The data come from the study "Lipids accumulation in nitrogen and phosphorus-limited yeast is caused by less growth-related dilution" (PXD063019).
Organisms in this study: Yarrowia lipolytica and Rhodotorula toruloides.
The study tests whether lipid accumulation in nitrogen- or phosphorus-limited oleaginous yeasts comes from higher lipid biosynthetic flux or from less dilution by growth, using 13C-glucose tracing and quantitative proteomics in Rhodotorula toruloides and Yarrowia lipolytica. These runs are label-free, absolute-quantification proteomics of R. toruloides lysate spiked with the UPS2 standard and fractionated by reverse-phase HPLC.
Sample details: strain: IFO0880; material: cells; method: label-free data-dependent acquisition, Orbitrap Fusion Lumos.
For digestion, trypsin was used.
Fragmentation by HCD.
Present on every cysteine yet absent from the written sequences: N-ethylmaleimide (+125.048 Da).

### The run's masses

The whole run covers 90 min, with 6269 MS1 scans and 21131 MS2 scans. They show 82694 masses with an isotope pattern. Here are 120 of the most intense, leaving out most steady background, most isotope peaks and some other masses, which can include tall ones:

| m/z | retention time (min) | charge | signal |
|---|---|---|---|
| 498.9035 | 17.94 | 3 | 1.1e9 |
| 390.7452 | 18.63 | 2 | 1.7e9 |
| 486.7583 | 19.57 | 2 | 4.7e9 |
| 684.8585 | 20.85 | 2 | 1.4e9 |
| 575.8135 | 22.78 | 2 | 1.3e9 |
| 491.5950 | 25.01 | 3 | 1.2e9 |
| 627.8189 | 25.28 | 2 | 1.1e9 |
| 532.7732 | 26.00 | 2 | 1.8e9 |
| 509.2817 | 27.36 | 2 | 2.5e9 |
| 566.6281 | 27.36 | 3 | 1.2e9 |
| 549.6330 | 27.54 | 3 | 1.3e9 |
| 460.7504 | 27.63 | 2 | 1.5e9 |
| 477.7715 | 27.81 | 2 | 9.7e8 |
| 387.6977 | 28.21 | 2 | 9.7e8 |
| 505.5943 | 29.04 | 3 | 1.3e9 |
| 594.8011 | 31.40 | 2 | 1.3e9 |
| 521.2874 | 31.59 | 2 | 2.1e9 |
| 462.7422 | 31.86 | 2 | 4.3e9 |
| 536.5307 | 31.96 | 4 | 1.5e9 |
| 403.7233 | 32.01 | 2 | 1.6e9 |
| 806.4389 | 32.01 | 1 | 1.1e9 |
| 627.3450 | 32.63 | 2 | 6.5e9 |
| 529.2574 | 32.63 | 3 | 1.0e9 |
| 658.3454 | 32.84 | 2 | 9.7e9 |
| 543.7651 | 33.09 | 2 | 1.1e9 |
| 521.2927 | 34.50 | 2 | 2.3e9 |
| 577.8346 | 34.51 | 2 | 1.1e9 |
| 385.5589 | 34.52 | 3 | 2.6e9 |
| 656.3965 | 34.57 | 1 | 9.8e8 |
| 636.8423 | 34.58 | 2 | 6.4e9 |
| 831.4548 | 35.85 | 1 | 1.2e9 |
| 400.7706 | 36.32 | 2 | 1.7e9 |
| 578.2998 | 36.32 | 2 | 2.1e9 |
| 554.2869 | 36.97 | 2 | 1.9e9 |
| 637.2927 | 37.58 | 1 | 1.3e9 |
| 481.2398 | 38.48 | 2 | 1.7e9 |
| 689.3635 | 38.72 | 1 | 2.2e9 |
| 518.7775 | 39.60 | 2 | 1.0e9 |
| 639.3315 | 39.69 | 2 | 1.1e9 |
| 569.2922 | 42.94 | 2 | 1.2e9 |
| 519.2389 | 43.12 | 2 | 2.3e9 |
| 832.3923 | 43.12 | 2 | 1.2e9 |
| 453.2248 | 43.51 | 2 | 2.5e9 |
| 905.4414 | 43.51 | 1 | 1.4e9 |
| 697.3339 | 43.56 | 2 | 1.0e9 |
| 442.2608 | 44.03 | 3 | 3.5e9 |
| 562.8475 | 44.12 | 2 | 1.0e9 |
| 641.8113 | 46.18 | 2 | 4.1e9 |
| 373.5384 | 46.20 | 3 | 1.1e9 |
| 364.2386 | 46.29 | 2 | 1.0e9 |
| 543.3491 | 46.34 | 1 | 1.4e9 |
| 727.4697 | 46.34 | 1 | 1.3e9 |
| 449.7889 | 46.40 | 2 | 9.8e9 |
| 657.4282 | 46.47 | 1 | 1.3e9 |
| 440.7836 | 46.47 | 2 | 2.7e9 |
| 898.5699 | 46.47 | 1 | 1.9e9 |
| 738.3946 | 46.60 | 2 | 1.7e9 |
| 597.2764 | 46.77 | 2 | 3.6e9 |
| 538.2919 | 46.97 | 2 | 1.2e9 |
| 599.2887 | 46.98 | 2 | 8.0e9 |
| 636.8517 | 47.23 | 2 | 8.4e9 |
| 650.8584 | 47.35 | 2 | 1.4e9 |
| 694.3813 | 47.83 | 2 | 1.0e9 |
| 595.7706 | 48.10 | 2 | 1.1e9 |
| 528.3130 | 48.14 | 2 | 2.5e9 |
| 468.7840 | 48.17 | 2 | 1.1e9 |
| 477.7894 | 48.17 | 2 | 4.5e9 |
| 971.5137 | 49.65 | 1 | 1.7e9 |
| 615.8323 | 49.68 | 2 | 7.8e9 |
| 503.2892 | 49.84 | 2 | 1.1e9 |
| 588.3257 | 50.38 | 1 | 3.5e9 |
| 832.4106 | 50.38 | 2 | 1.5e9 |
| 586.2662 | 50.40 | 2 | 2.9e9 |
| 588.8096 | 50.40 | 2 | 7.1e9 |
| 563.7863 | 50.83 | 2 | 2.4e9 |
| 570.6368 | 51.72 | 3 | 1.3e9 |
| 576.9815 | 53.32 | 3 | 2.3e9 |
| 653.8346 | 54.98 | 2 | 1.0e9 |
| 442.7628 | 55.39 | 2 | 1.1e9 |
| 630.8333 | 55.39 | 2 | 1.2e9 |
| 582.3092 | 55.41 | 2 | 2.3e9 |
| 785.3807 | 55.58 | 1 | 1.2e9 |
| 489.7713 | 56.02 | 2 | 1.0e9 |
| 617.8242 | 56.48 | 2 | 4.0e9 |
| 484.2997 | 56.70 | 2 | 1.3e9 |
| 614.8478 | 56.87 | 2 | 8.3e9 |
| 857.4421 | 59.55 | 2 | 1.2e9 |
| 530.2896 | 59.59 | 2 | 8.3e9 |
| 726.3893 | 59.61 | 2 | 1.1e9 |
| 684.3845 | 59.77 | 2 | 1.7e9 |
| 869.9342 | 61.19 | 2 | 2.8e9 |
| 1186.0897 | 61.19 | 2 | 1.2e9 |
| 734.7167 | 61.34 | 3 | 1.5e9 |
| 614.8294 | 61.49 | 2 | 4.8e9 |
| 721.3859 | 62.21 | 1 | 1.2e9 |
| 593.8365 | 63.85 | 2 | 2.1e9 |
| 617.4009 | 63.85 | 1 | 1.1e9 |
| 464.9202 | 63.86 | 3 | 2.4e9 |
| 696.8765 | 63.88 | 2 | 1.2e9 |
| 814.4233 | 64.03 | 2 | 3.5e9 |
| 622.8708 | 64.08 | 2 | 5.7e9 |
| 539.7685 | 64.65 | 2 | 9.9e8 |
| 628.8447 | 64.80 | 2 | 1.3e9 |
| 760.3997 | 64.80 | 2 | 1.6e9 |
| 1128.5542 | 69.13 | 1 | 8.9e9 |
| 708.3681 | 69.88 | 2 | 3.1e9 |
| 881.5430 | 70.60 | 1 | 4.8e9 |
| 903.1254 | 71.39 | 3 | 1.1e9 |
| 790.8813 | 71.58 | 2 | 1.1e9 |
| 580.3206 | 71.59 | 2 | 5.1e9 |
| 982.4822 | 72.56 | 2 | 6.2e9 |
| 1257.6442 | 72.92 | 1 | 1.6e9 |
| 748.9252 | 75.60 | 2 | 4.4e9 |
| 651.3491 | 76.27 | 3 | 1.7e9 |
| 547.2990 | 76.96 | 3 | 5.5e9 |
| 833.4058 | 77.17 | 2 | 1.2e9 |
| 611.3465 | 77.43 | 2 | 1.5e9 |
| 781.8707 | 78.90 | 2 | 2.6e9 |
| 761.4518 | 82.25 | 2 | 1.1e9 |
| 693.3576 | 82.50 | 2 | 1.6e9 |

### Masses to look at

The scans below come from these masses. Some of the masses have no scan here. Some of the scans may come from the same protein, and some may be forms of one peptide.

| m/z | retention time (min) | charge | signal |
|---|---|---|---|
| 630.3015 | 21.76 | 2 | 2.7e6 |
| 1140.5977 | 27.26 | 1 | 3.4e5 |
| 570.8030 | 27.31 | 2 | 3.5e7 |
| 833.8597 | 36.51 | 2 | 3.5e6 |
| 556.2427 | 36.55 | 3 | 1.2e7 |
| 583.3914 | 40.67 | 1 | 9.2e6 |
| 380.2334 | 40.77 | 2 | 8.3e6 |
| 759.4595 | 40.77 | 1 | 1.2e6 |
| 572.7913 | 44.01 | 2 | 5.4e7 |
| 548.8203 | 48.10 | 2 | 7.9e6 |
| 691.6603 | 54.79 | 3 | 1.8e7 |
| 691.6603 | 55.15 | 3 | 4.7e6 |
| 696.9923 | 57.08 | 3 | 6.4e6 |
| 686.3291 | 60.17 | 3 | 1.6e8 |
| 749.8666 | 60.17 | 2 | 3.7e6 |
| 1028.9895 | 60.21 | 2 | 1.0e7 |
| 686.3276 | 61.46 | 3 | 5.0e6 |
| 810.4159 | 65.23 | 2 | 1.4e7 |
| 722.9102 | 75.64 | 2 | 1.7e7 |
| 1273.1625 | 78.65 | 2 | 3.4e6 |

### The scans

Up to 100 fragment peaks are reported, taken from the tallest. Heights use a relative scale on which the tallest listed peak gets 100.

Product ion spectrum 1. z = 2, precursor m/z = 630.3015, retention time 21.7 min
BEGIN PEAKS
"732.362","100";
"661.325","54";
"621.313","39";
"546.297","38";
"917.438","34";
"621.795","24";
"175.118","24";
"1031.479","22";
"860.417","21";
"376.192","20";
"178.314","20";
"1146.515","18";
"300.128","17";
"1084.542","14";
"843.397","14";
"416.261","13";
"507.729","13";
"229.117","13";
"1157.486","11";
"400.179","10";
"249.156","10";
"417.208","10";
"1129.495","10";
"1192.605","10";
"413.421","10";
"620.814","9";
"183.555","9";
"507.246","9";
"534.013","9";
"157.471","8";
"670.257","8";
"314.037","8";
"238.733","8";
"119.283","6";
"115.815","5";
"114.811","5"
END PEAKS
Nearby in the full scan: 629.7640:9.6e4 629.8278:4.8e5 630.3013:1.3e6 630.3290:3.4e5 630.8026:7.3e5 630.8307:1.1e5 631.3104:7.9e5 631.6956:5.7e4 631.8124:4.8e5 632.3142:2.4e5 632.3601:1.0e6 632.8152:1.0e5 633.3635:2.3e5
Call: LDNGQADGLNSR, 99%
From: FAD binding domain-domain containing protein (AAT19DRAFT_12822, A0A2T0ACS2)
Identified fragments:
* 175.118 = y1
* 229.117 = b2
* 300.128 = int. NGQ
* 376.192 = y3
* 400.179 = b4
* 507.729 = y10-NH3 2+
* 546.297 = y5
* 661.325 = y6
* 732.362 = y7
* 843.397 = y8-NH3
* 860.417 = y8
* 917.438 = y9
* 1031.479 = y10
* 1146.515 = y11

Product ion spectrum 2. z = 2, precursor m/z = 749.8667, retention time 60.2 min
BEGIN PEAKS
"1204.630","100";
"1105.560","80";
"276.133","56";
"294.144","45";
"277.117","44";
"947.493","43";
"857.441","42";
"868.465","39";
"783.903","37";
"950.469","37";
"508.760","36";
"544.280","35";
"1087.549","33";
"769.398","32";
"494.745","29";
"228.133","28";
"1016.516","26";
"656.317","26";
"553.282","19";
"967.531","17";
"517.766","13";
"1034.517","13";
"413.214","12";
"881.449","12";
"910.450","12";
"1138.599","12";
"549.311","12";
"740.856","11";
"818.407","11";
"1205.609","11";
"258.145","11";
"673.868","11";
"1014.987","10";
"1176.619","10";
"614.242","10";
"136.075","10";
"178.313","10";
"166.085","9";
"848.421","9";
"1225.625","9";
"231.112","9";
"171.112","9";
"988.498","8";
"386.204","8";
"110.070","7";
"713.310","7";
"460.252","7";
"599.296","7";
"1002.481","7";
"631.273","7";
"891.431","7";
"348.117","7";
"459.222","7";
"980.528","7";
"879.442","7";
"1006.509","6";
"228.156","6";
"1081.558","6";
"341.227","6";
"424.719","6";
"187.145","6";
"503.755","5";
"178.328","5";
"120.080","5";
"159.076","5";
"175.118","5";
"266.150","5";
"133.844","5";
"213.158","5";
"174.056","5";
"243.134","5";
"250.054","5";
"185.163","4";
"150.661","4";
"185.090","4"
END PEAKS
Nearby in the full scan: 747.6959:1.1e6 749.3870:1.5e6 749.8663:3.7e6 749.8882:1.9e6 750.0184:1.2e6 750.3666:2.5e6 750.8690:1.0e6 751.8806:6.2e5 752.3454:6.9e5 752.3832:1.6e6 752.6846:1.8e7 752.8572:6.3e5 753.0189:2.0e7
Call: GDTSGNVVLGWHEK, 99%
From: Actin-related protein 2/3 complex subunit 5 (FGENESH: predicted gene_13.24, A0A0K3CMY7)
Identified fragments:
* 110.070 = imm(H)
* 258.145 = y2-H2O
* 413.214 = y3
* 599.296 = y4
* 614.242 = b7-NH3
* 631.273 = b7
* 656.317 = y5
* 713.310 = b8-NH3
* 740.856 = precursor-H2O 2+
* 769.398 = y6
* 868.465 = y7
* 967.531 = y8
* 1081.558 = y9
* 1138.599 = y10
* 1225.625 = y11

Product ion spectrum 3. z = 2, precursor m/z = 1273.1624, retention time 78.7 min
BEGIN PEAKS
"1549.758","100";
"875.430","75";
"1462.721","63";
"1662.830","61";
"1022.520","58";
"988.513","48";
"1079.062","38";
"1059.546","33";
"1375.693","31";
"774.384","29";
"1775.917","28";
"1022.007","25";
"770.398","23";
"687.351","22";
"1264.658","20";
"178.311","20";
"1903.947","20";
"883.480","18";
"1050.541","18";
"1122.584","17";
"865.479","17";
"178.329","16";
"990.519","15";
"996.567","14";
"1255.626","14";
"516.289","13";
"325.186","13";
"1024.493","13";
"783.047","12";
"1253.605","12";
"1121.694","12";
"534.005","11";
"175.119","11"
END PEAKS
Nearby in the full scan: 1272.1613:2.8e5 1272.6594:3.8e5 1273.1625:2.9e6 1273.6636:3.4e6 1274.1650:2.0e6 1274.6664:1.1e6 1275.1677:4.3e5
Call: STISGPVQLLSSTNTALTSGNGGNLR, 99%
From: Uncharacterized protein (AAT19DRAFT_12561, A0A2T0AGL2)
Identified fragments:
* 175.119 = y1
* 325.186 = int. PVQ
* 516.289 = y5
* 687.351 = y7
* 770.398 = b8
* 774.384 = y8
* 865.479 = b9-H2O
* 875.430 = y9
* 883.480 = b9
* 988.513 = y10
* 996.567 = b10
* 1050.541 = y21 2+
* 1059.546 = y11
* 1079.062 = y22 2+
* 1122.584 = y23 2+
* 1264.658 = precursor-NH3 2+
* 1375.693 = y14
* 1462.721 = y15
* 1549.758 = y16
* 1662.830 = y17
* 1775.917 = y18
* 1903.947 = y19

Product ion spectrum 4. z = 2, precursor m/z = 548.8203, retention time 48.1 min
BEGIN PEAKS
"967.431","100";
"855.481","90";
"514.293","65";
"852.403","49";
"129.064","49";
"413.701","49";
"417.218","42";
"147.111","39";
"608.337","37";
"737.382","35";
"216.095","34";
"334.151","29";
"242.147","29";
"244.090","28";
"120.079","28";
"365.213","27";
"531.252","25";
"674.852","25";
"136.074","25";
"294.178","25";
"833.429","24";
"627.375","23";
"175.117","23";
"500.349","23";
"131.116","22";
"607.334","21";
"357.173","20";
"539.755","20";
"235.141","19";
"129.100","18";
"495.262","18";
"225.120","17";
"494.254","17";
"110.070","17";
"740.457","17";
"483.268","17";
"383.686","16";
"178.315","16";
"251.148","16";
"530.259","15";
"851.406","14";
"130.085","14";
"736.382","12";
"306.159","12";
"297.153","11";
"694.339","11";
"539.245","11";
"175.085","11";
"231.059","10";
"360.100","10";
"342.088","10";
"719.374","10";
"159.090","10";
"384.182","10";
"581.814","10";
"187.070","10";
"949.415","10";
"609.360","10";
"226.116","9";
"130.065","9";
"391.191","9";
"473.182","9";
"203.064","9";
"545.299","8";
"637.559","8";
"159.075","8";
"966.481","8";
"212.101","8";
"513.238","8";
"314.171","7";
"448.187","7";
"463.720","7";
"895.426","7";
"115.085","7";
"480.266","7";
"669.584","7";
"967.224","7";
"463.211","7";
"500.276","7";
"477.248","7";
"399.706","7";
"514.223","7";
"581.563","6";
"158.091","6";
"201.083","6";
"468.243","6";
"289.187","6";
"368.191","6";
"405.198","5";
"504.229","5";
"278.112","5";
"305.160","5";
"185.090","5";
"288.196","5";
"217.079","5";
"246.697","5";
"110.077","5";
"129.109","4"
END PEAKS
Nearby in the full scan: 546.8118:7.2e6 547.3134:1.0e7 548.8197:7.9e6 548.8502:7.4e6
Call: LQDILPQAAK, 95%
From: Uncharacterized protein (AAT19DRAFT_12561, A0A2T0AGL2)
Identified fragments:
* 129.100 = y1-H2O
* 130.085 = y1-NH3
* 147.111 = y1
* 225.120 = b2-NH3
* 242.147 = b2
* 297.153 = int. PQA
* 357.173 = b3
* 368.191 = int. PQAA
* 483.268 = y9-H2O 2+
* 514.293 = y5
* 627.375 = y6
* 740.457 = y7
* 855.481 = y8

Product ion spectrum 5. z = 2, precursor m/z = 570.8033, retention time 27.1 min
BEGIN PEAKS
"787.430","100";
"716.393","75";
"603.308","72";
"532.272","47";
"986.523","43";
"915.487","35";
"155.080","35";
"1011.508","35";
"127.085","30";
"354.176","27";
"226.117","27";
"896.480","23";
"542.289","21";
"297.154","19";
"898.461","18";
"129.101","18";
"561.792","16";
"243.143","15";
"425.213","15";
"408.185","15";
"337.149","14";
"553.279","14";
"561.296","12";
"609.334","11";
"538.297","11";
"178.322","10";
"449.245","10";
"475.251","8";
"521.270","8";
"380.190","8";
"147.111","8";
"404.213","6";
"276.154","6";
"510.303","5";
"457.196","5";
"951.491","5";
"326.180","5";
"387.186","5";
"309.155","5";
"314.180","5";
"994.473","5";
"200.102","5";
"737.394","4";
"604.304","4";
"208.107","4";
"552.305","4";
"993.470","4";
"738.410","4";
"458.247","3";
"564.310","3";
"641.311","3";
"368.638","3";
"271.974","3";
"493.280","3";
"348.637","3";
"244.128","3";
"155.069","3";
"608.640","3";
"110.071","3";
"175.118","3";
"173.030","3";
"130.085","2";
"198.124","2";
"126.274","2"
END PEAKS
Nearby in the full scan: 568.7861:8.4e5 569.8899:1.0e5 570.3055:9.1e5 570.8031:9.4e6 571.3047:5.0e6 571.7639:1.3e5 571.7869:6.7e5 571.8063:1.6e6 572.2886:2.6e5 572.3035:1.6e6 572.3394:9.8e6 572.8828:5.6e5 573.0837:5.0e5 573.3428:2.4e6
Call: GPAQALAGAQEK, 99%
From: Actin-related protein 2/3 complex subunit 5 (FGENESH: predicted gene_13.24, A0A0K3CMY7)
Identified fragments:
* 127.085 = a2
* 129.101 = y1-H2O
* 130.085 = y1-NH3
* 147.111 = y1
* 155.080 = b2
* 198.124 = a3
* 200.102 = int. AQ
* 208.107 = b3-H2O
* 226.117 = b3
* 276.154 = y2
* 297.154 = int. PAQ
* 326.180 = a4
* 337.149 = b4-NH3
* 354.176 = b4
* 387.186 = y3-NH3
* 404.213 = y3
* 408.185 = b5-NH3
* 425.213 = b5
* 449.245 = y9-H2O 2+
* 458.247 = y9 2+
* 475.251 = y4
* 510.303 = a6
* 521.270 = b6-NH3
* 532.272 = y5
* 538.297 = b6
* 542.289 = y11 2+
* 561.792 = precursor-H2O 2+
* 603.308 = y6
* 609.334 = b7
* 716.393 = y7
* 737.394 = b9
* 787.430 = y8
* 898.461 = y9-NH3
* 915.487 = y9
* 986.523 = y10

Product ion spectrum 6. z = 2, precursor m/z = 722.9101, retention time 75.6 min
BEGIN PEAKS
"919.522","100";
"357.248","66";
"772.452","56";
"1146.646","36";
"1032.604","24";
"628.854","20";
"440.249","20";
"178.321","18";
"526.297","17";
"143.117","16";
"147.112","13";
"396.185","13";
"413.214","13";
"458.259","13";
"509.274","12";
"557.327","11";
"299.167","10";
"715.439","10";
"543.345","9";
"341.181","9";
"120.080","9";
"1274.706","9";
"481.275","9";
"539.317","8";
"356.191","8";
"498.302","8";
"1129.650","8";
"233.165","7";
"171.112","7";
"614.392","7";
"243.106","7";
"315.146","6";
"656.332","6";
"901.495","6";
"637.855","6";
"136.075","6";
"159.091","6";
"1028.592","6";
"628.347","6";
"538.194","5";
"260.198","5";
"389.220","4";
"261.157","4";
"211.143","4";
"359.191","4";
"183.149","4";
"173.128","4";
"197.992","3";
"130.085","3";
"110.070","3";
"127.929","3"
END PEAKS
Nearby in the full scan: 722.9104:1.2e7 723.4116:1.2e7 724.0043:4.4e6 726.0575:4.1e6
Call: GIQNLFGTASVPIK, 99%
From: Cation-transporting P-type ATPase N-terminal domain-containing protein (FGENESH: predicted gene_3.262, A0A0K3CBM8)
Identified fragments:
* 120.080 = imm(F)
* 130.085 = y1-NH3
* 143.117 = a2
* 147.112 = y1
* 171.112 = b2
* 183.149 = int. PI-CO
* 211.143 = int. PI
* 233.165 = int. LF-CO
* 243.106 = int. QN
* 260.198 = y2
* 261.157 = int. LF
* 299.167 = b3
* 356.191 = int. IQN
* 357.248 = y3
* 359.191 = int. TASV
* 396.185 = b4-NH3
* 413.214 = b4
* 498.302 = a5
* 509.274 = b5-NH3
* 526.297 = b5
* 543.345 = y5
* 614.392 = y6
* 628.854 = y12-H2O 2+
* 637.855 = y12 2+
* 656.332 = b6-NH3
* 715.439 = y7
* 772.452 = y8
* 919.522 = y9
* 1032.604 = y10
* 1146.646 = y11
* 1274.706 = y12

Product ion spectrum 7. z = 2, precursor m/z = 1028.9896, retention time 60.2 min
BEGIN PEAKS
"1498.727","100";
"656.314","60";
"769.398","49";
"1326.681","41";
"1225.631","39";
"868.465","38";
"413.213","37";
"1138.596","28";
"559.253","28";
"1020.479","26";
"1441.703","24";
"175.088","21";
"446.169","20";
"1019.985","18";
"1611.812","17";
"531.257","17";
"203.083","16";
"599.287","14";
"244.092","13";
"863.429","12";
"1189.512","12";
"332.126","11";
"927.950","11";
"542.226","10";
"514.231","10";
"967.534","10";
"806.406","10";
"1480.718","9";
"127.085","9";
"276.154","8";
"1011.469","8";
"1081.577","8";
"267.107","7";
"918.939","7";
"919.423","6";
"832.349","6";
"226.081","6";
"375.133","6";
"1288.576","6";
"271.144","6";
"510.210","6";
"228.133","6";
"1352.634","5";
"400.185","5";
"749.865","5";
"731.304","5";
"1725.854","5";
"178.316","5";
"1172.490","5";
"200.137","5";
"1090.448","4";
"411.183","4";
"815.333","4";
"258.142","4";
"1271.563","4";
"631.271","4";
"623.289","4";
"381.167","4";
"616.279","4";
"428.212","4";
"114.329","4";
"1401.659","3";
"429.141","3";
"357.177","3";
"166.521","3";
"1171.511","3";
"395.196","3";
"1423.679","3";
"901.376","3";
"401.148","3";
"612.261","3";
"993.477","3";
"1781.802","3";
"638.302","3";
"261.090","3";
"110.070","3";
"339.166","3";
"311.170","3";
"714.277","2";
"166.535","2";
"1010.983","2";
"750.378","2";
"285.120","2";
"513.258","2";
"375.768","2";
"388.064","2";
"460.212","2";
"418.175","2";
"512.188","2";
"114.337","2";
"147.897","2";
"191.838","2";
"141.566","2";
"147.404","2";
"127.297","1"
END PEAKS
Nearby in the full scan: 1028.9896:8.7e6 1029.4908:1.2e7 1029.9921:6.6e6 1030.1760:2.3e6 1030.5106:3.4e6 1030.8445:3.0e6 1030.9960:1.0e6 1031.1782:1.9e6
Compared with scan 2, this peptide measures about 558.25 Da heavier. The two peak together, so the shorter may have broken off the longer in the ion source. The peaks in common include scan 2's y4, y5, y6, y7, y8, y9, y10 and y11. Shifted by that mass: that scan's b7 to 1189.512 (b12 here).
Call: AMENLGDTSGNVVLGWHEK, 99%
From: Actin-related protein 2/3 complex subunit 5 (FGENESH: predicted gene_13.24, A0A0K3CMY7)
Identified fragments:
* 110.070 = imm(H)
* 175.088 = a2
* 200.137 = int. NL-CO
* 203.083 = b2
* 226.081 = int. EN-H2O
* 228.133 = int. NL
* 244.092 = int. EN
* 258.142 = y2-H2O
* 261.090 = int. ME
* 267.107 = int. HE
* 276.154 = y2
* 332.126 = b3
* 339.166 = int. ENL-H2O
* 357.177 = int. ENL
* 375.133 = int. MEN
* 381.167 = int. GWH
* 400.185 = int. NLGD
* 413.213 = y3
* 418.175 = a4
* 429.141 = b4-NH3
* 446.169 = b4
* 510.210 = int. GWHE
* 531.257 = a5
* 542.226 = b5-NH3
* 559.253 = b5
* 599.287 = y4
* 616.279 = b6
* 638.302 = y5-H2O
* 656.314 = y5
* 714.277 = b7-NH3
* 731.304 = b7
* 749.865 = y14 2+
* 769.398 = y6
* 806.406 = y15 2+
* 832.349 = b8
* 863.429 = y16 2+
* 868.465 = y7
* 901.376 = b9-H2O
* 918.939 = y17-H2O 2+
* 927.950 = y17 2+
* 967.534 = y8
* 993.477 = y18 2+
* 1019.985 = precursor-H2O 2+
* 1020.479 = precursor-NH3 2+
* 1081.577 = y9
* 1090.448 = b11
* 1138.596 = y10
* 1171.511 = b12-H2O
* 1172.490 = b12-NH3
* 1189.512 = b12
* 1225.631 = y11
* 1271.563 = b13-NH3
* 1288.576 = b13
* 1326.681 = y12
* 1401.659 = b14
* 1423.679 = y13-H2O
* 1441.703 = y13
* 1480.718 = y14-H2O
* 1498.727 = y14
* 1611.812 = y15
* 1725.854 = y16

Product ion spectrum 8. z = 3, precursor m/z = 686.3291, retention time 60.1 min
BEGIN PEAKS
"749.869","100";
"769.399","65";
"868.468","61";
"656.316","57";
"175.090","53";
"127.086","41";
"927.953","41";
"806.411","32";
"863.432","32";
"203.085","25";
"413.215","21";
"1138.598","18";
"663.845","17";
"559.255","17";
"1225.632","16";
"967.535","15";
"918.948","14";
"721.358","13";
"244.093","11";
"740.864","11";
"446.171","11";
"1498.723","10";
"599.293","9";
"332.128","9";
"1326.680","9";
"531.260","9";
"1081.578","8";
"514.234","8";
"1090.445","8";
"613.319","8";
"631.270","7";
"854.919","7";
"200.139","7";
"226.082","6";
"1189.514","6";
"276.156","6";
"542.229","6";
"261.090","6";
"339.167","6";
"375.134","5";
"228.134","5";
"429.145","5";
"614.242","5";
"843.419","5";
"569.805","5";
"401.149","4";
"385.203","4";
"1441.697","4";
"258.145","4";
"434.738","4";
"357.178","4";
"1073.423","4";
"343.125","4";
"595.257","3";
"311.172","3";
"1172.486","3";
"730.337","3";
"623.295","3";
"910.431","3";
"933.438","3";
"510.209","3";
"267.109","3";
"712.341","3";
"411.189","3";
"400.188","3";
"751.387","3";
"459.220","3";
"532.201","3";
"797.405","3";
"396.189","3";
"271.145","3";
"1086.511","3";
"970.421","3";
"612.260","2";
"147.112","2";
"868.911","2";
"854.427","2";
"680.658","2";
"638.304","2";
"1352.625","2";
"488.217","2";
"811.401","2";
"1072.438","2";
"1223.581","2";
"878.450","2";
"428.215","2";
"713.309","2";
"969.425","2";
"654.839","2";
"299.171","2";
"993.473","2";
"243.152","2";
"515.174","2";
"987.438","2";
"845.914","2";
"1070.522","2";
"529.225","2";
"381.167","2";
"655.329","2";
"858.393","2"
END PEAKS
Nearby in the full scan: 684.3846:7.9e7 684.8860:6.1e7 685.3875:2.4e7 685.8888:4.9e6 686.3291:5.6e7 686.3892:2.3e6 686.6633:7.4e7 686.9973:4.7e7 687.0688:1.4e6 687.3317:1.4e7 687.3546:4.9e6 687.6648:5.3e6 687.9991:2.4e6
Same neutral mass as scan 7, at another charge and at about the same time. The peaks in common include that scan's y12, y13, y14, y14 2+, y15 2+, y16 2+, y17 2+ and y18 2+.
Call: AMENLGDTSGNVVLGWHEK, 99%
From: Actin-related protein 2/3 complex subunit 5 (FGENESH: predicted gene_13.24, A0A0K3CMY7)
Identified fragments:
* 147.112 = y1
* 175.090 = a2
* 200.139 = int. NL-CO
* 203.085 = b2
* 226.082 = int. EN-H2O
* 228.134 = int. NL
* 244.093 = int. EN
* 258.145 = y2-H2O
* 261.090 = int. ME
* 267.109 = int. HE
* 276.156 = y2
* 332.128 = b3
* 339.167 = int. ENL-H2O
* 357.178 = int. ENL
* 375.134 = int. MEN
* 381.167 = int. GWH
* 385.203 = y6 2+
* 396.189 = y3-NH3
* 413.215 = y3
* 429.145 = b4-NH3
* 434.738 = y7 2+
* 446.171 = b4
* 488.217 = int. MENL
* 510.209 = int. GWHE
* 531.260 = a5
* 542.229 = b5-NH3
* 559.255 = b5
* 569.805 = y10 2+
* 599.293 = y4
* 613.319 = y11 2+
* 638.304 = y5-H2O
* 654.839 = y12-H2O 2+
* 655.329 = y12-NH3 2+
* 656.316 = y5
* 663.845 = y12 2+
* 680.658 = precursor-NH3 3+
* 721.358 = y13 2+
* 740.864 = y14-H2O 2+
* 749.869 = y14 2+
* 751.387 = y6-H2O
* 769.399 = y6
* 797.405 = y15-H2O 2+
* 806.411 = y15 2+
* 854.427 = y16-H2O 2+
* 854.919 = y16-NH3 2+
* 863.432 = y16 2+
* 868.468 = y7
* 918.948 = y17-H2O 2+
* 927.953 = y17 2+
* 967.535 = y8
* 993.473 = y18 2+
* 1072.438 = b11-H2O
* 1073.423 = b11-NH3
* 1081.578 = y9
* 1090.445 = b11
* 1138.598 = y10
* 1172.486 = b12-NH3
* 1189.514 = b12
* 1225.632 = y11
* 1326.680 = y12
* 1441.697 = y13
* 1498.723 = y14

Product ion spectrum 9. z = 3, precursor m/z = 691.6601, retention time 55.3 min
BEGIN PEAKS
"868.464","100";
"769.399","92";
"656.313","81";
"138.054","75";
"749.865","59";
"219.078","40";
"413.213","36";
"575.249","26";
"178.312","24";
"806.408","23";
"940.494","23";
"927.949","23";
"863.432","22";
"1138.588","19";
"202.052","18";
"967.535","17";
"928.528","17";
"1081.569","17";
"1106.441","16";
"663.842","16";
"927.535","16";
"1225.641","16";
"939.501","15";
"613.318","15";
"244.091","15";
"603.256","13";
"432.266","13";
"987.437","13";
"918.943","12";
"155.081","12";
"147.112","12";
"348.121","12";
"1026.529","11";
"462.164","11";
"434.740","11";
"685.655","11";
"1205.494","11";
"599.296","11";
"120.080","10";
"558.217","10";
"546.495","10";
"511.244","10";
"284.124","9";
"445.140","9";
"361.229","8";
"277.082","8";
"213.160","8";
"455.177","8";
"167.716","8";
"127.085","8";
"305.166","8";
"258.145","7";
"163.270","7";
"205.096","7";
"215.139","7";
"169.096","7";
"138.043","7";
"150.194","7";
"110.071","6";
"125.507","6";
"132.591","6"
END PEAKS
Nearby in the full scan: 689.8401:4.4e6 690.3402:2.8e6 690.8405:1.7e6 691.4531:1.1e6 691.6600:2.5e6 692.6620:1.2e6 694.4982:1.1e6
Compared with scan 8, the neutral mass is about 15.99 Da heavier. Shared peaks include scan 8's y10, y11, y11 2+, y12 2+, y14 2+, y15 2+, y16 2+ and y17 2+. Moved by the same mass: scan 8's b2 to 219.078, b3 to 348.121, b4 to 462.164, b5 to 575.249, b11 to 1106.441.
Call: AM(+15.99)ENLGDTSGNVVLGWHEK, 99%
From: Actin-related protein 2/3 complex subunit 5 (FGENESH: predicted gene_13.24, A0A0K3CMY7)
Identified fragments:
* 110.071 = imm(H)
* 147.112 = y1
* 155.081 = b2-CH4SO
* 213.160 = int. VL
* 219.078 = b2
* 244.091 = int. EN
* 258.145 = y2-H2O
* 284.124 = b3-CH4SO
* 348.121 = b3
* 413.213 = y3
* 434.740 = y7 2+
* 445.140 = b4-NH3
* 462.164 = b4
* 558.217 = b5-NH3
* 575.249 = b5
* 599.296 = y4
* 613.318 = y11 2+
* 656.313 = y5
* 663.842 = y12 2+
* 685.655 = precursor-H2O 3+
* 749.865 = y14 2+
* 769.399 = y6
* 806.408 = y15 2+
* 863.432 = y16 2+
* 868.464 = y7
* 918.943 = y17-H2O 2+
* 927.949 = y17 2+
* 967.535 = y8
* 1081.569 = y9
* 1106.441 = b11
* 1138.588 = y10
* 1205.494 = b12
* 1225.641 = y11

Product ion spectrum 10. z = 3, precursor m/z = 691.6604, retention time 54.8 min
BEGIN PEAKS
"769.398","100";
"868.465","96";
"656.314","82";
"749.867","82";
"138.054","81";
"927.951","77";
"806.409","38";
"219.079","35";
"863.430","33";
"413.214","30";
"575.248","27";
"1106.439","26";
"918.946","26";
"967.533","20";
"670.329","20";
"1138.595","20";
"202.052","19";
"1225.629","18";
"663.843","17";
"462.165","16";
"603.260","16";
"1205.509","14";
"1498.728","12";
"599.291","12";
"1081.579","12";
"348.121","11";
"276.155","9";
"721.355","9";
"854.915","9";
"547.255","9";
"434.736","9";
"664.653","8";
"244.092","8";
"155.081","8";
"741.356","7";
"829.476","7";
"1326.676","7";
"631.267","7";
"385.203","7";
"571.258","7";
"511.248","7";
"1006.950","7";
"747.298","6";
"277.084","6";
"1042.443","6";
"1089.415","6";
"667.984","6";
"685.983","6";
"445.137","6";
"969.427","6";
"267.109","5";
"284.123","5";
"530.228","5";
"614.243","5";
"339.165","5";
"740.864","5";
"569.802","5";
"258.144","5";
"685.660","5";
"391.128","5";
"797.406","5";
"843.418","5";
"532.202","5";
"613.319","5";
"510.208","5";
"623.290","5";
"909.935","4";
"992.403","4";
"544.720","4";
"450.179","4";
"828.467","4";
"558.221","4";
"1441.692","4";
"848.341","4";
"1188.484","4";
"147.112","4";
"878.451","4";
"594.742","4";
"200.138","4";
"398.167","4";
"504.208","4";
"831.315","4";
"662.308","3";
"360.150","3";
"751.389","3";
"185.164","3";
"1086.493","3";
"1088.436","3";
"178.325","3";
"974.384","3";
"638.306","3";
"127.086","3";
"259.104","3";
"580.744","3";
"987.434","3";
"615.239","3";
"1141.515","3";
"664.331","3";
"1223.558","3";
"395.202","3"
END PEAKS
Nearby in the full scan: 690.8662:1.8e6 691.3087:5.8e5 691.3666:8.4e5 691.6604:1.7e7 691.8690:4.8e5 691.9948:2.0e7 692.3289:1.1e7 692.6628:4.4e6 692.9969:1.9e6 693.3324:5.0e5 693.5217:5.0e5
Same precursor as scan 9. The peaks in common include scan 9's y10, y11, y11 2+, y12 2+, y14 2+, y15 2+, y16 2+ and y17 2+.
Call: AM(+15.99)ENLGDTSGNVVLGWHEK, 99%
From: Actin-related protein 2/3 complex subunit 5 (FGENESH: predicted gene_13.24, A0A0K3CMY7)
Identified fragments:
* 147.112 = y1
* 155.081 = b2-CH4SO
* 219.079 = b2
* 244.092 = int. EN
* 258.144 = y2-H2O
* 259.104 = int. SGN
* 267.109 = int. HE
* 276.155 = y2
* 277.084 = int. M(+15.99)E
* 284.123 = b3-CH4SO
* 348.121 = b3
* 360.150 = int. TSGN
* 385.203 = y6 2+
* 391.128 = int. M(+15.99)EN
* 395.202 = y3-H2O
* 398.167 = b4-CH4SO
* 413.214 = y3
* 434.736 = y7 2+
* 445.137 = b4-NH3
* 462.165 = b4
* 504.208 = int. M(+15.99)ENL
* 510.208 = int. GWHE
* 511.248 = b5-CH4SO
* 547.255 = a5
* 558.221 = b5-NH3
* 569.802 = y10 2+
* 575.248 = b5
* 599.291 = y4
* 613.319 = y11 2+
* 615.239 = b6-NH3
* 638.306 = y5-H2O
* 656.314 = y5
* 663.843 = y12 2+
* 667.984 = y18 3+
* 670.329 = precursor-CH4SO 3+
* 685.660 = precursor-H2O 3+
* 685.983 = precursor-NH3 3+
* 721.355 = y13 2+
* 740.864 = y14-H2O 2+
* 741.356 = y14-NH3 2+
* 747.298 = b7
* 749.867 = y14 2+
* 751.389 = y6-H2O
* 769.398 = y6
* 797.406 = y15-H2O 2+
* 806.409 = y15 2+
* 831.315 = b8-NH3
* 848.341 = b8
* 854.915 = y16-NH3 2+
* 863.430 = y16 2+
* 868.465 = y7
* 918.946 = y17-H2O 2+
* 927.951 = y17 2+
* 967.533 = y8
* 974.384 = b10-H2O
* 992.403 = b10
* 1042.443 = b11-CH4SO
* 1081.579 = y9
* 1088.436 = b11-H2O
* 1089.415 = b11-NH3
* 1106.439 = b11
* 1138.595 = y10
* 1141.515 = b12-CH4SO
* 1188.484 = b12-NH3
* 1205.509 = b12
* 1225.629 = y11
* 1326.676 = y12
* 1441.692 = y13
* 1498.728 = y14

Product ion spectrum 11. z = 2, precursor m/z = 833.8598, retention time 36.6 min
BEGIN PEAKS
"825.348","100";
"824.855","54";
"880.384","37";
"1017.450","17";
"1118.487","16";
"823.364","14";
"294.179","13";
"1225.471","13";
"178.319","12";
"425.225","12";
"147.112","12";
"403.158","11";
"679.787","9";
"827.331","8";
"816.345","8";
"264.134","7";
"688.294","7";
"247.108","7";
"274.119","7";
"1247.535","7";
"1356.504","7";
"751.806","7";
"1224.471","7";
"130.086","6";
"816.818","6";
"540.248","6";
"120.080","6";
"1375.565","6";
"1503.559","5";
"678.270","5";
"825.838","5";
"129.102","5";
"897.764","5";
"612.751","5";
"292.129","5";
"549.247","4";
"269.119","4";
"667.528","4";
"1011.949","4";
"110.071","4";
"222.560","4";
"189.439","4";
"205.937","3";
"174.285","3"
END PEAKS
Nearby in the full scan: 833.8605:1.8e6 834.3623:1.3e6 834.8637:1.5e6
Call: QYQETHGPGEDMFK, 99%
From: Alpha/Beta hydrolase fold (FGENESH: predicted gene_3.518, A0A0K3CG84)
Identified fragments:
* 110.071 = imm(H)
* 120.080 = imm(F)
* 129.102 = y1-H2O
* 130.086 = y1-NH3
* 147.112 = y1
* 264.134 = a2
* 274.119 = b2-H2O
* 292.129 = b2
* 294.179 = y2
* 403.158 = b3-NH3
* 425.225 = y3
* 540.248 = y4
* 612.751 = b11-H2O 2+
* 678.270 = b12-H2O 2+
* 679.787 = y12-NH3 2+
* 688.294 = y12 2+
* 751.806 = b13-H2O 2+
* 823.364 = y7
* 824.855 = precursor-H2O 2+
* 825.348 = precursor-NH3 2+
* 827.331 = b7-NH3
* 880.384 = y8
* 1017.450 = y9
* 1118.487 = y10
* 1224.471 = b11-H2O
* 1225.471 = b11-NH3
* 1247.535 = y11
* 1356.504 = b12-NH3
* 1503.559 = b13-NH3

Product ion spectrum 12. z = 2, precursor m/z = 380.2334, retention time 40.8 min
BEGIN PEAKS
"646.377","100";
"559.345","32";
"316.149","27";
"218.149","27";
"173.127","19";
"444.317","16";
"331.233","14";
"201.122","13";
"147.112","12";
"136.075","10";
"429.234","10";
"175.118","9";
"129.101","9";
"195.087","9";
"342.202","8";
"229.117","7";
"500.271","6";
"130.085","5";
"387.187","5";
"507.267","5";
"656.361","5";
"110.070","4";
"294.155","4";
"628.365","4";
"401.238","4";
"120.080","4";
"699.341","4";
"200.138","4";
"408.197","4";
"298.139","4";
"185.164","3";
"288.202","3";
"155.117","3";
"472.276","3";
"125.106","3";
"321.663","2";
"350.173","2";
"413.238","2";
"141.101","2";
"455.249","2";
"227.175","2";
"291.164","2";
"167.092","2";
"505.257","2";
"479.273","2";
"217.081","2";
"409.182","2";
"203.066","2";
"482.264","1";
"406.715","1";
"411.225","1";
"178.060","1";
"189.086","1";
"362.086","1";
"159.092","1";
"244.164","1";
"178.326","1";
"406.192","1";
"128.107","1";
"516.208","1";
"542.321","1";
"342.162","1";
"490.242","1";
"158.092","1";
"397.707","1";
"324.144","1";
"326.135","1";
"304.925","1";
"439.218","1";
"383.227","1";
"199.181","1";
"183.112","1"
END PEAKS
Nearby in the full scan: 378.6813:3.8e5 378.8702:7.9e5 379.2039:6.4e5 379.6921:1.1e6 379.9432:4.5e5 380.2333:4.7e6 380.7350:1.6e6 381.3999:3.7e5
Call: LSDLLAK, 98%
From: BY PROTMAP: gi|472583042|gb|EMS20704.1| transcriptional activator SPT7 [Rhodosporidium toruloides NP11] gi|647396623|emb|CDR39062.1| RHTO0S04e00430g1_1 [Rhodosporidium toruloides] (FGENESH: predicted gene_9.338, A0A0K3CPL5)
Identified fragments:
* 129.101 = y1-H2O
* 130.085 = y1-NH3
* 147.112 = y1
* 173.127 = a2
* 183.112 = b2-H2O
* 199.181 = int. LL-CO
* 200.138 = y2-H2O
* 201.122 = b2
* 203.066 = int. SD
* 218.149 = y2
* 227.175 = int. LL
* 229.117 = int. DL
* 298.139 = b3-H2O
* 316.149 = b3
* 331.233 = y3
* 342.202 = int. DLL
* 401.238 = a4
* 411.225 = b4-H2O
* 413.238 = int. DLLA
* 429.234 = b4
* 444.317 = y4
* 542.321 = b5
* 559.345 = y5
* 628.365 = y6-H2O
* 646.377 = y6

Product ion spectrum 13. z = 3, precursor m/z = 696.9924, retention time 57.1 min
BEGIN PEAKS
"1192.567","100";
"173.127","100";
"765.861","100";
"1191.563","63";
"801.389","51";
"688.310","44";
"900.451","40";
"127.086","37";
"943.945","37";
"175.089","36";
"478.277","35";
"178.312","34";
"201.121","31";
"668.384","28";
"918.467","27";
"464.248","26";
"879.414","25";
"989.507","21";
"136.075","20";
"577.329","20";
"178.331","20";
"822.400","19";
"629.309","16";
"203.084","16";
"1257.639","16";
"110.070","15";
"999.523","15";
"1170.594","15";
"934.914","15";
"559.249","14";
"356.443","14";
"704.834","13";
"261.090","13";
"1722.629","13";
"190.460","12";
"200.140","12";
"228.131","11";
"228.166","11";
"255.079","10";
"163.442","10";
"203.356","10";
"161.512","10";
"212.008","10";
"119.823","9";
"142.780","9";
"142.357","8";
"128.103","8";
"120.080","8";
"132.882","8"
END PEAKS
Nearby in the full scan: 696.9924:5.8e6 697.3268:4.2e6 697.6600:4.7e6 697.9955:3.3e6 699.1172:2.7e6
Compared with scan 8, the neutral mass is about 31.99 Da heavier. Shared peaks include that scan's b2 and b5. Shifted by that mass: that scan's y5 to 688.310, y6 to 801.389, y7 to 900.451, y8 to 999.523, y10 to 1170.594.
Call: AMENLGDTSGNVVLGW(+31.99)HEK, 85%
From: Actin-related protein 2/3 complex subunit 5 (FGENESH: predicted gene_13.24, A0A0K3CMY7)
Identified fragments:
* 110.070 = imm(H)
* 175.089 = a2
* 203.084 = b2
* 559.249 = b5
* 629.309 = y11 2+
* 688.310 = y5
* 765.861 = y14 2+
* 801.389 = y6
* 822.400 = y15 2+
* 879.414 = y16 2+
* 900.451 = y7
* 943.945 = y17 2+
* 999.523 = y8
* 1170.594 = y10
* 1257.639 = y11

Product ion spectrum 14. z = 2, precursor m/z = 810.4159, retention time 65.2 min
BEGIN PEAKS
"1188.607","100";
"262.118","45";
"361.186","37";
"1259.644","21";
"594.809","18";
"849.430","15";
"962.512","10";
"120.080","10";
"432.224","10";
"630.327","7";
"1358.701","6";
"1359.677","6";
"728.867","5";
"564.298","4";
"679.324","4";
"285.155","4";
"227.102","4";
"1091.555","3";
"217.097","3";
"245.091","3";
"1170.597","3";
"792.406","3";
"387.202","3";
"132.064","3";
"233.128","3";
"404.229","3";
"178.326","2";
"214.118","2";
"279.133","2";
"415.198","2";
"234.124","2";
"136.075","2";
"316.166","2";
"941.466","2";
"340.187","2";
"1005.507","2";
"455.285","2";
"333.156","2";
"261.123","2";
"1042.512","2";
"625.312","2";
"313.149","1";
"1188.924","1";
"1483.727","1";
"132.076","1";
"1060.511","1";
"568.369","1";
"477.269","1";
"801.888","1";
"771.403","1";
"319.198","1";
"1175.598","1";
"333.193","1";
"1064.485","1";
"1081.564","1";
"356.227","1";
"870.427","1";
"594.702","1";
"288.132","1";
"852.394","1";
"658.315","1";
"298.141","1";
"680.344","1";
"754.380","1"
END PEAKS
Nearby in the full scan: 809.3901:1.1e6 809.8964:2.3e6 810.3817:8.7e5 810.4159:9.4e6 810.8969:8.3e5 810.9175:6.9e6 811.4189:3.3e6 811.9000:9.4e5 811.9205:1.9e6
Call: FNVAPELGLDSSAATK, 99%
From: Cation-transporting P-type ATPase N-terminal domain-containing protein (FGENESH: predicted gene_3.262, A0A0K3CBM8)
Identified fragments:
* 120.080 = imm(F)
* 214.118 = int. NV
* 227.102 = int. PE
* 234.124 = a2
* 245.091 = b2-NH3
* 262.118 = b2
* 285.155 = int. NVA
* 298.141 = int. APE
* 319.198 = y3
* 333.193 = a3
* 340.187 = int. PEL
* 361.186 = b3
* 404.229 = a4
* 415.198 = b4-NH3
* 432.224 = b4
* 477.269 = y5
* 564.298 = y6
* 594.809 = y12 2+
* 630.327 = y13 2+
* 658.315 = b6
* 679.324 = y7
* 754.380 = b7-NH3
* 771.403 = b7
* 792.406 = y8
* 849.430 = y9
* 962.512 = y10
* 1091.555 = y11
* 1170.597 = y12-H2O
* 1188.607 = y12
* 1259.644 = y13

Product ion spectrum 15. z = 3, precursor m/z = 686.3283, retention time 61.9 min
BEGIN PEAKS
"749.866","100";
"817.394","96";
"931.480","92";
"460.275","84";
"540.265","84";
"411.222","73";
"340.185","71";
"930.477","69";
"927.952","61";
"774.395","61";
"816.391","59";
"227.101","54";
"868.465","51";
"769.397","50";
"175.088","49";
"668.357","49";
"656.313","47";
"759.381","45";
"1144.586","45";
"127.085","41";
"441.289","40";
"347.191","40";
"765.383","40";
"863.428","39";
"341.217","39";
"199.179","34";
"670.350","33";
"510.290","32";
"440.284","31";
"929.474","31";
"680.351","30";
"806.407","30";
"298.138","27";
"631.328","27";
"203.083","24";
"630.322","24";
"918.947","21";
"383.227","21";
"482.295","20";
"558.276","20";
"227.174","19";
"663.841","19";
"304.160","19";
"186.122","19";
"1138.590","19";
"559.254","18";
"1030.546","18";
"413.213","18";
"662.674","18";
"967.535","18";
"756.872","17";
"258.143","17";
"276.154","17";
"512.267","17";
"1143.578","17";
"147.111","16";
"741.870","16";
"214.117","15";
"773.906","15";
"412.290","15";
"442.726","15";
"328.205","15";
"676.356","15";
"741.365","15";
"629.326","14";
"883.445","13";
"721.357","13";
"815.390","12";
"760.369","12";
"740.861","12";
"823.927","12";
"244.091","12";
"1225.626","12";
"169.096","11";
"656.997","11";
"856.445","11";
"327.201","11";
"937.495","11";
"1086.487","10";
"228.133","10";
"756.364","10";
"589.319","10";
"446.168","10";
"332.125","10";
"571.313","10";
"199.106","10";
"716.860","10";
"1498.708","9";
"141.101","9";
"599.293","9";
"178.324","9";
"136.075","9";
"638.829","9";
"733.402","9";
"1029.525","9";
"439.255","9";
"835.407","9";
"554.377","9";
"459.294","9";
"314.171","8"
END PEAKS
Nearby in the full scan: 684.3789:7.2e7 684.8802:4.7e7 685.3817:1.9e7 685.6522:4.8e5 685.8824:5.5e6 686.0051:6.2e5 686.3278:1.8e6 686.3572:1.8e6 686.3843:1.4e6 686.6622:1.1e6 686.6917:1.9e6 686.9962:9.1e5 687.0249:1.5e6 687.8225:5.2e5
The same neutral mass as scan 7, in a different charge state, but 2 min later. The peaks in common include scan 7's y8, y10, y11, y14, y14 2+, y15 2+, y16 2+ and y17 2+.
Call: AMENLGDTSGNVVLGWHEK, 99%
From: Actin-related protein 2/3 complex subunit 5 (FGENESH: predicted gene_13.24, A0A0K3CMY7)
Identified fragments:
* 147.111 = y1
* 175.088 = a2
* 203.083 = b2
* 258.143 = y2-H2O
* 276.154 = y2
* 332.125 = b3
* 413.213 = y3
* 446.168 = b4
* 559.254 = b5
* 599.293 = y4
* 656.313 = y5
* 663.841 = y12 2+
* 721.357 = y13 2+
* 740.861 = y14-H2O 2+
* 741.365 = y14-H2O 2+ M+1
* 741.870 = y14-H2O 2+ M+2
* 749.866 = y14 2+
* 769.397 = y6
* 806.407 = y15 2+
* 863.428 = y16 2+
* 868.465 = y7
* 918.947 = y17-H2O 2+
* 927.952 = y17 2+
* 967.535 = y8
* 1138.590 = y10
* 1225.626 = y11
* 1498.708 = y14

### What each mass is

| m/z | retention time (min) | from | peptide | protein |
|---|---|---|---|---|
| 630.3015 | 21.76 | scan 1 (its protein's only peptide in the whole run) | LDNGQADGLNSR | FAD binding domain-domain containing protein (A0A2T0ACS2) (rests on one peptide) |
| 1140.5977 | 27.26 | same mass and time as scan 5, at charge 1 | GPAQALAGAQEK | Actin-related protein 2/3 complex subunit 5 (A0A0K3CMY7) |
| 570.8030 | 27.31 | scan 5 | GPAQALAGAQEK | Actin-related protein 2/3 complex subunit 5 (A0A0K3CMY7) |
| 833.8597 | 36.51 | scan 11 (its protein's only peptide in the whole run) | QYQETHGPGEDMFK | Alpha/Beta hydrolase fold (A0A0K3CG84) (rests on one peptide) |
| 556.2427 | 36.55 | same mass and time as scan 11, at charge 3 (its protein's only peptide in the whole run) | QYQETHGPGEDMFK | Alpha/Beta hydrolase fold (A0A0K3CG84) (rests on one peptide) |
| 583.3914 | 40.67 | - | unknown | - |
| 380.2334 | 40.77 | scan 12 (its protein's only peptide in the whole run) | LSDLLAK | BY PROTMAP: gi|472583042|gb|EMS20704.1| transcriptional activator SPT7 [Rhodosporidium toruloides NP11] gi|647396623|emb|CDR39062.1| RHTO0S04e00430g1_1 [Rhodosporidium toruloides] (A0A0K3CPL5) (rests on one peptide) |
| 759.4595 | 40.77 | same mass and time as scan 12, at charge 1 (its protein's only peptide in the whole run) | LSDLLAK | BY PROTMAP: gi|472583042|gb|EMS20704.1| transcriptional activator SPT7 [Rhodosporidium toruloides NP11] gi|647396623|emb|CDR39062.1| RHTO0S04e00430g1_1 [Rhodosporidium toruloides] (A0A0K3CPL5) (rests on one peptide) |
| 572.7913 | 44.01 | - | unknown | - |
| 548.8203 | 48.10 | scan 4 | LQDILPQAAK | Uncharacterized protein (A0A2T0AGL2) |
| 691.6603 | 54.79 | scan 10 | AM(+15.99)ENLGDTSGNVVLGWHEK | Actin-related protein 2/3 complex subunit 5 (A0A0K3CMY7) |
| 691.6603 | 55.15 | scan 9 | AM(+15.99)ENLGDTSGNVVLGWHEK | Actin-related protein 2/3 complex subunit 5 (A0A0K3CMY7) |
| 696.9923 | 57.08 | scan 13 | AMENLGDTSGNVVLGW(+31.99)HEK | Actin-related protein 2/3 complex subunit 5 (A0A0K3CMY7) |
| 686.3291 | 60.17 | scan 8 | AMENLGDTSGNVVLGWHEK | Actin-related protein 2/3 complex subunit 5 (A0A0K3CMY7) |
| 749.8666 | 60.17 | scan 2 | GDTSGNVVLGWHEK | Actin-related protein 2/3 complex subunit 5 (A0A0K3CMY7) |
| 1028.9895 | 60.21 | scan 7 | AMENLGDTSGNVVLGWHEK | Actin-related protein 2/3 complex subunit 5 (A0A0K3CMY7) |
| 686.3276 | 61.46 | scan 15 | AMENLGDTSGNVVLGWHEK | Actin-related protein 2/3 complex subunit 5 (A0A0K3CMY7) |
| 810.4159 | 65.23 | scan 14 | FNVAPELGLDSSAATK | Cation-transporting P-type ATPase N-terminal domain-containing protein (A0A0K3CBM8) |
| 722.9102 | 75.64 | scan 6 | GIQNLFGTASVPIK | Cation-transporting P-type ATPase N-terminal domain-containing protein (A0A0K3CBM8) |
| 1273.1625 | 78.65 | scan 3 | STISGPVQLLSSTNTALTSGNGGNLR | Uncharacterized protein (A0A2T0AGL2) |

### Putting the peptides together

- Scans 2, 5, 7, 8, 9, 10, 13 and 15: 3 peptides of Actin-related protein 2/3 complex subunit 5 (FGENESH: predicted gene_13.24, A0A0K3CMY7). These scans cover residues 38-49 and 130-148 of its 168 residues.
- Scans 3 and 4: 2 peptides of Uncharacterized protein (AAT19DRAFT_12561, A0A2T0AGL2). These scans cover residues 1083-1108 and 1194-1203 of its 1232 residues.
- Scans 6 and 14: 2 peptides of Cation-transporting P-type ATPase N-terminal domain-containing protein (FGENESH: predicted gene_3.262, A0A0K3CBM8). These scans cover residues 123-138 and 1040-1053 of its 1089 residues.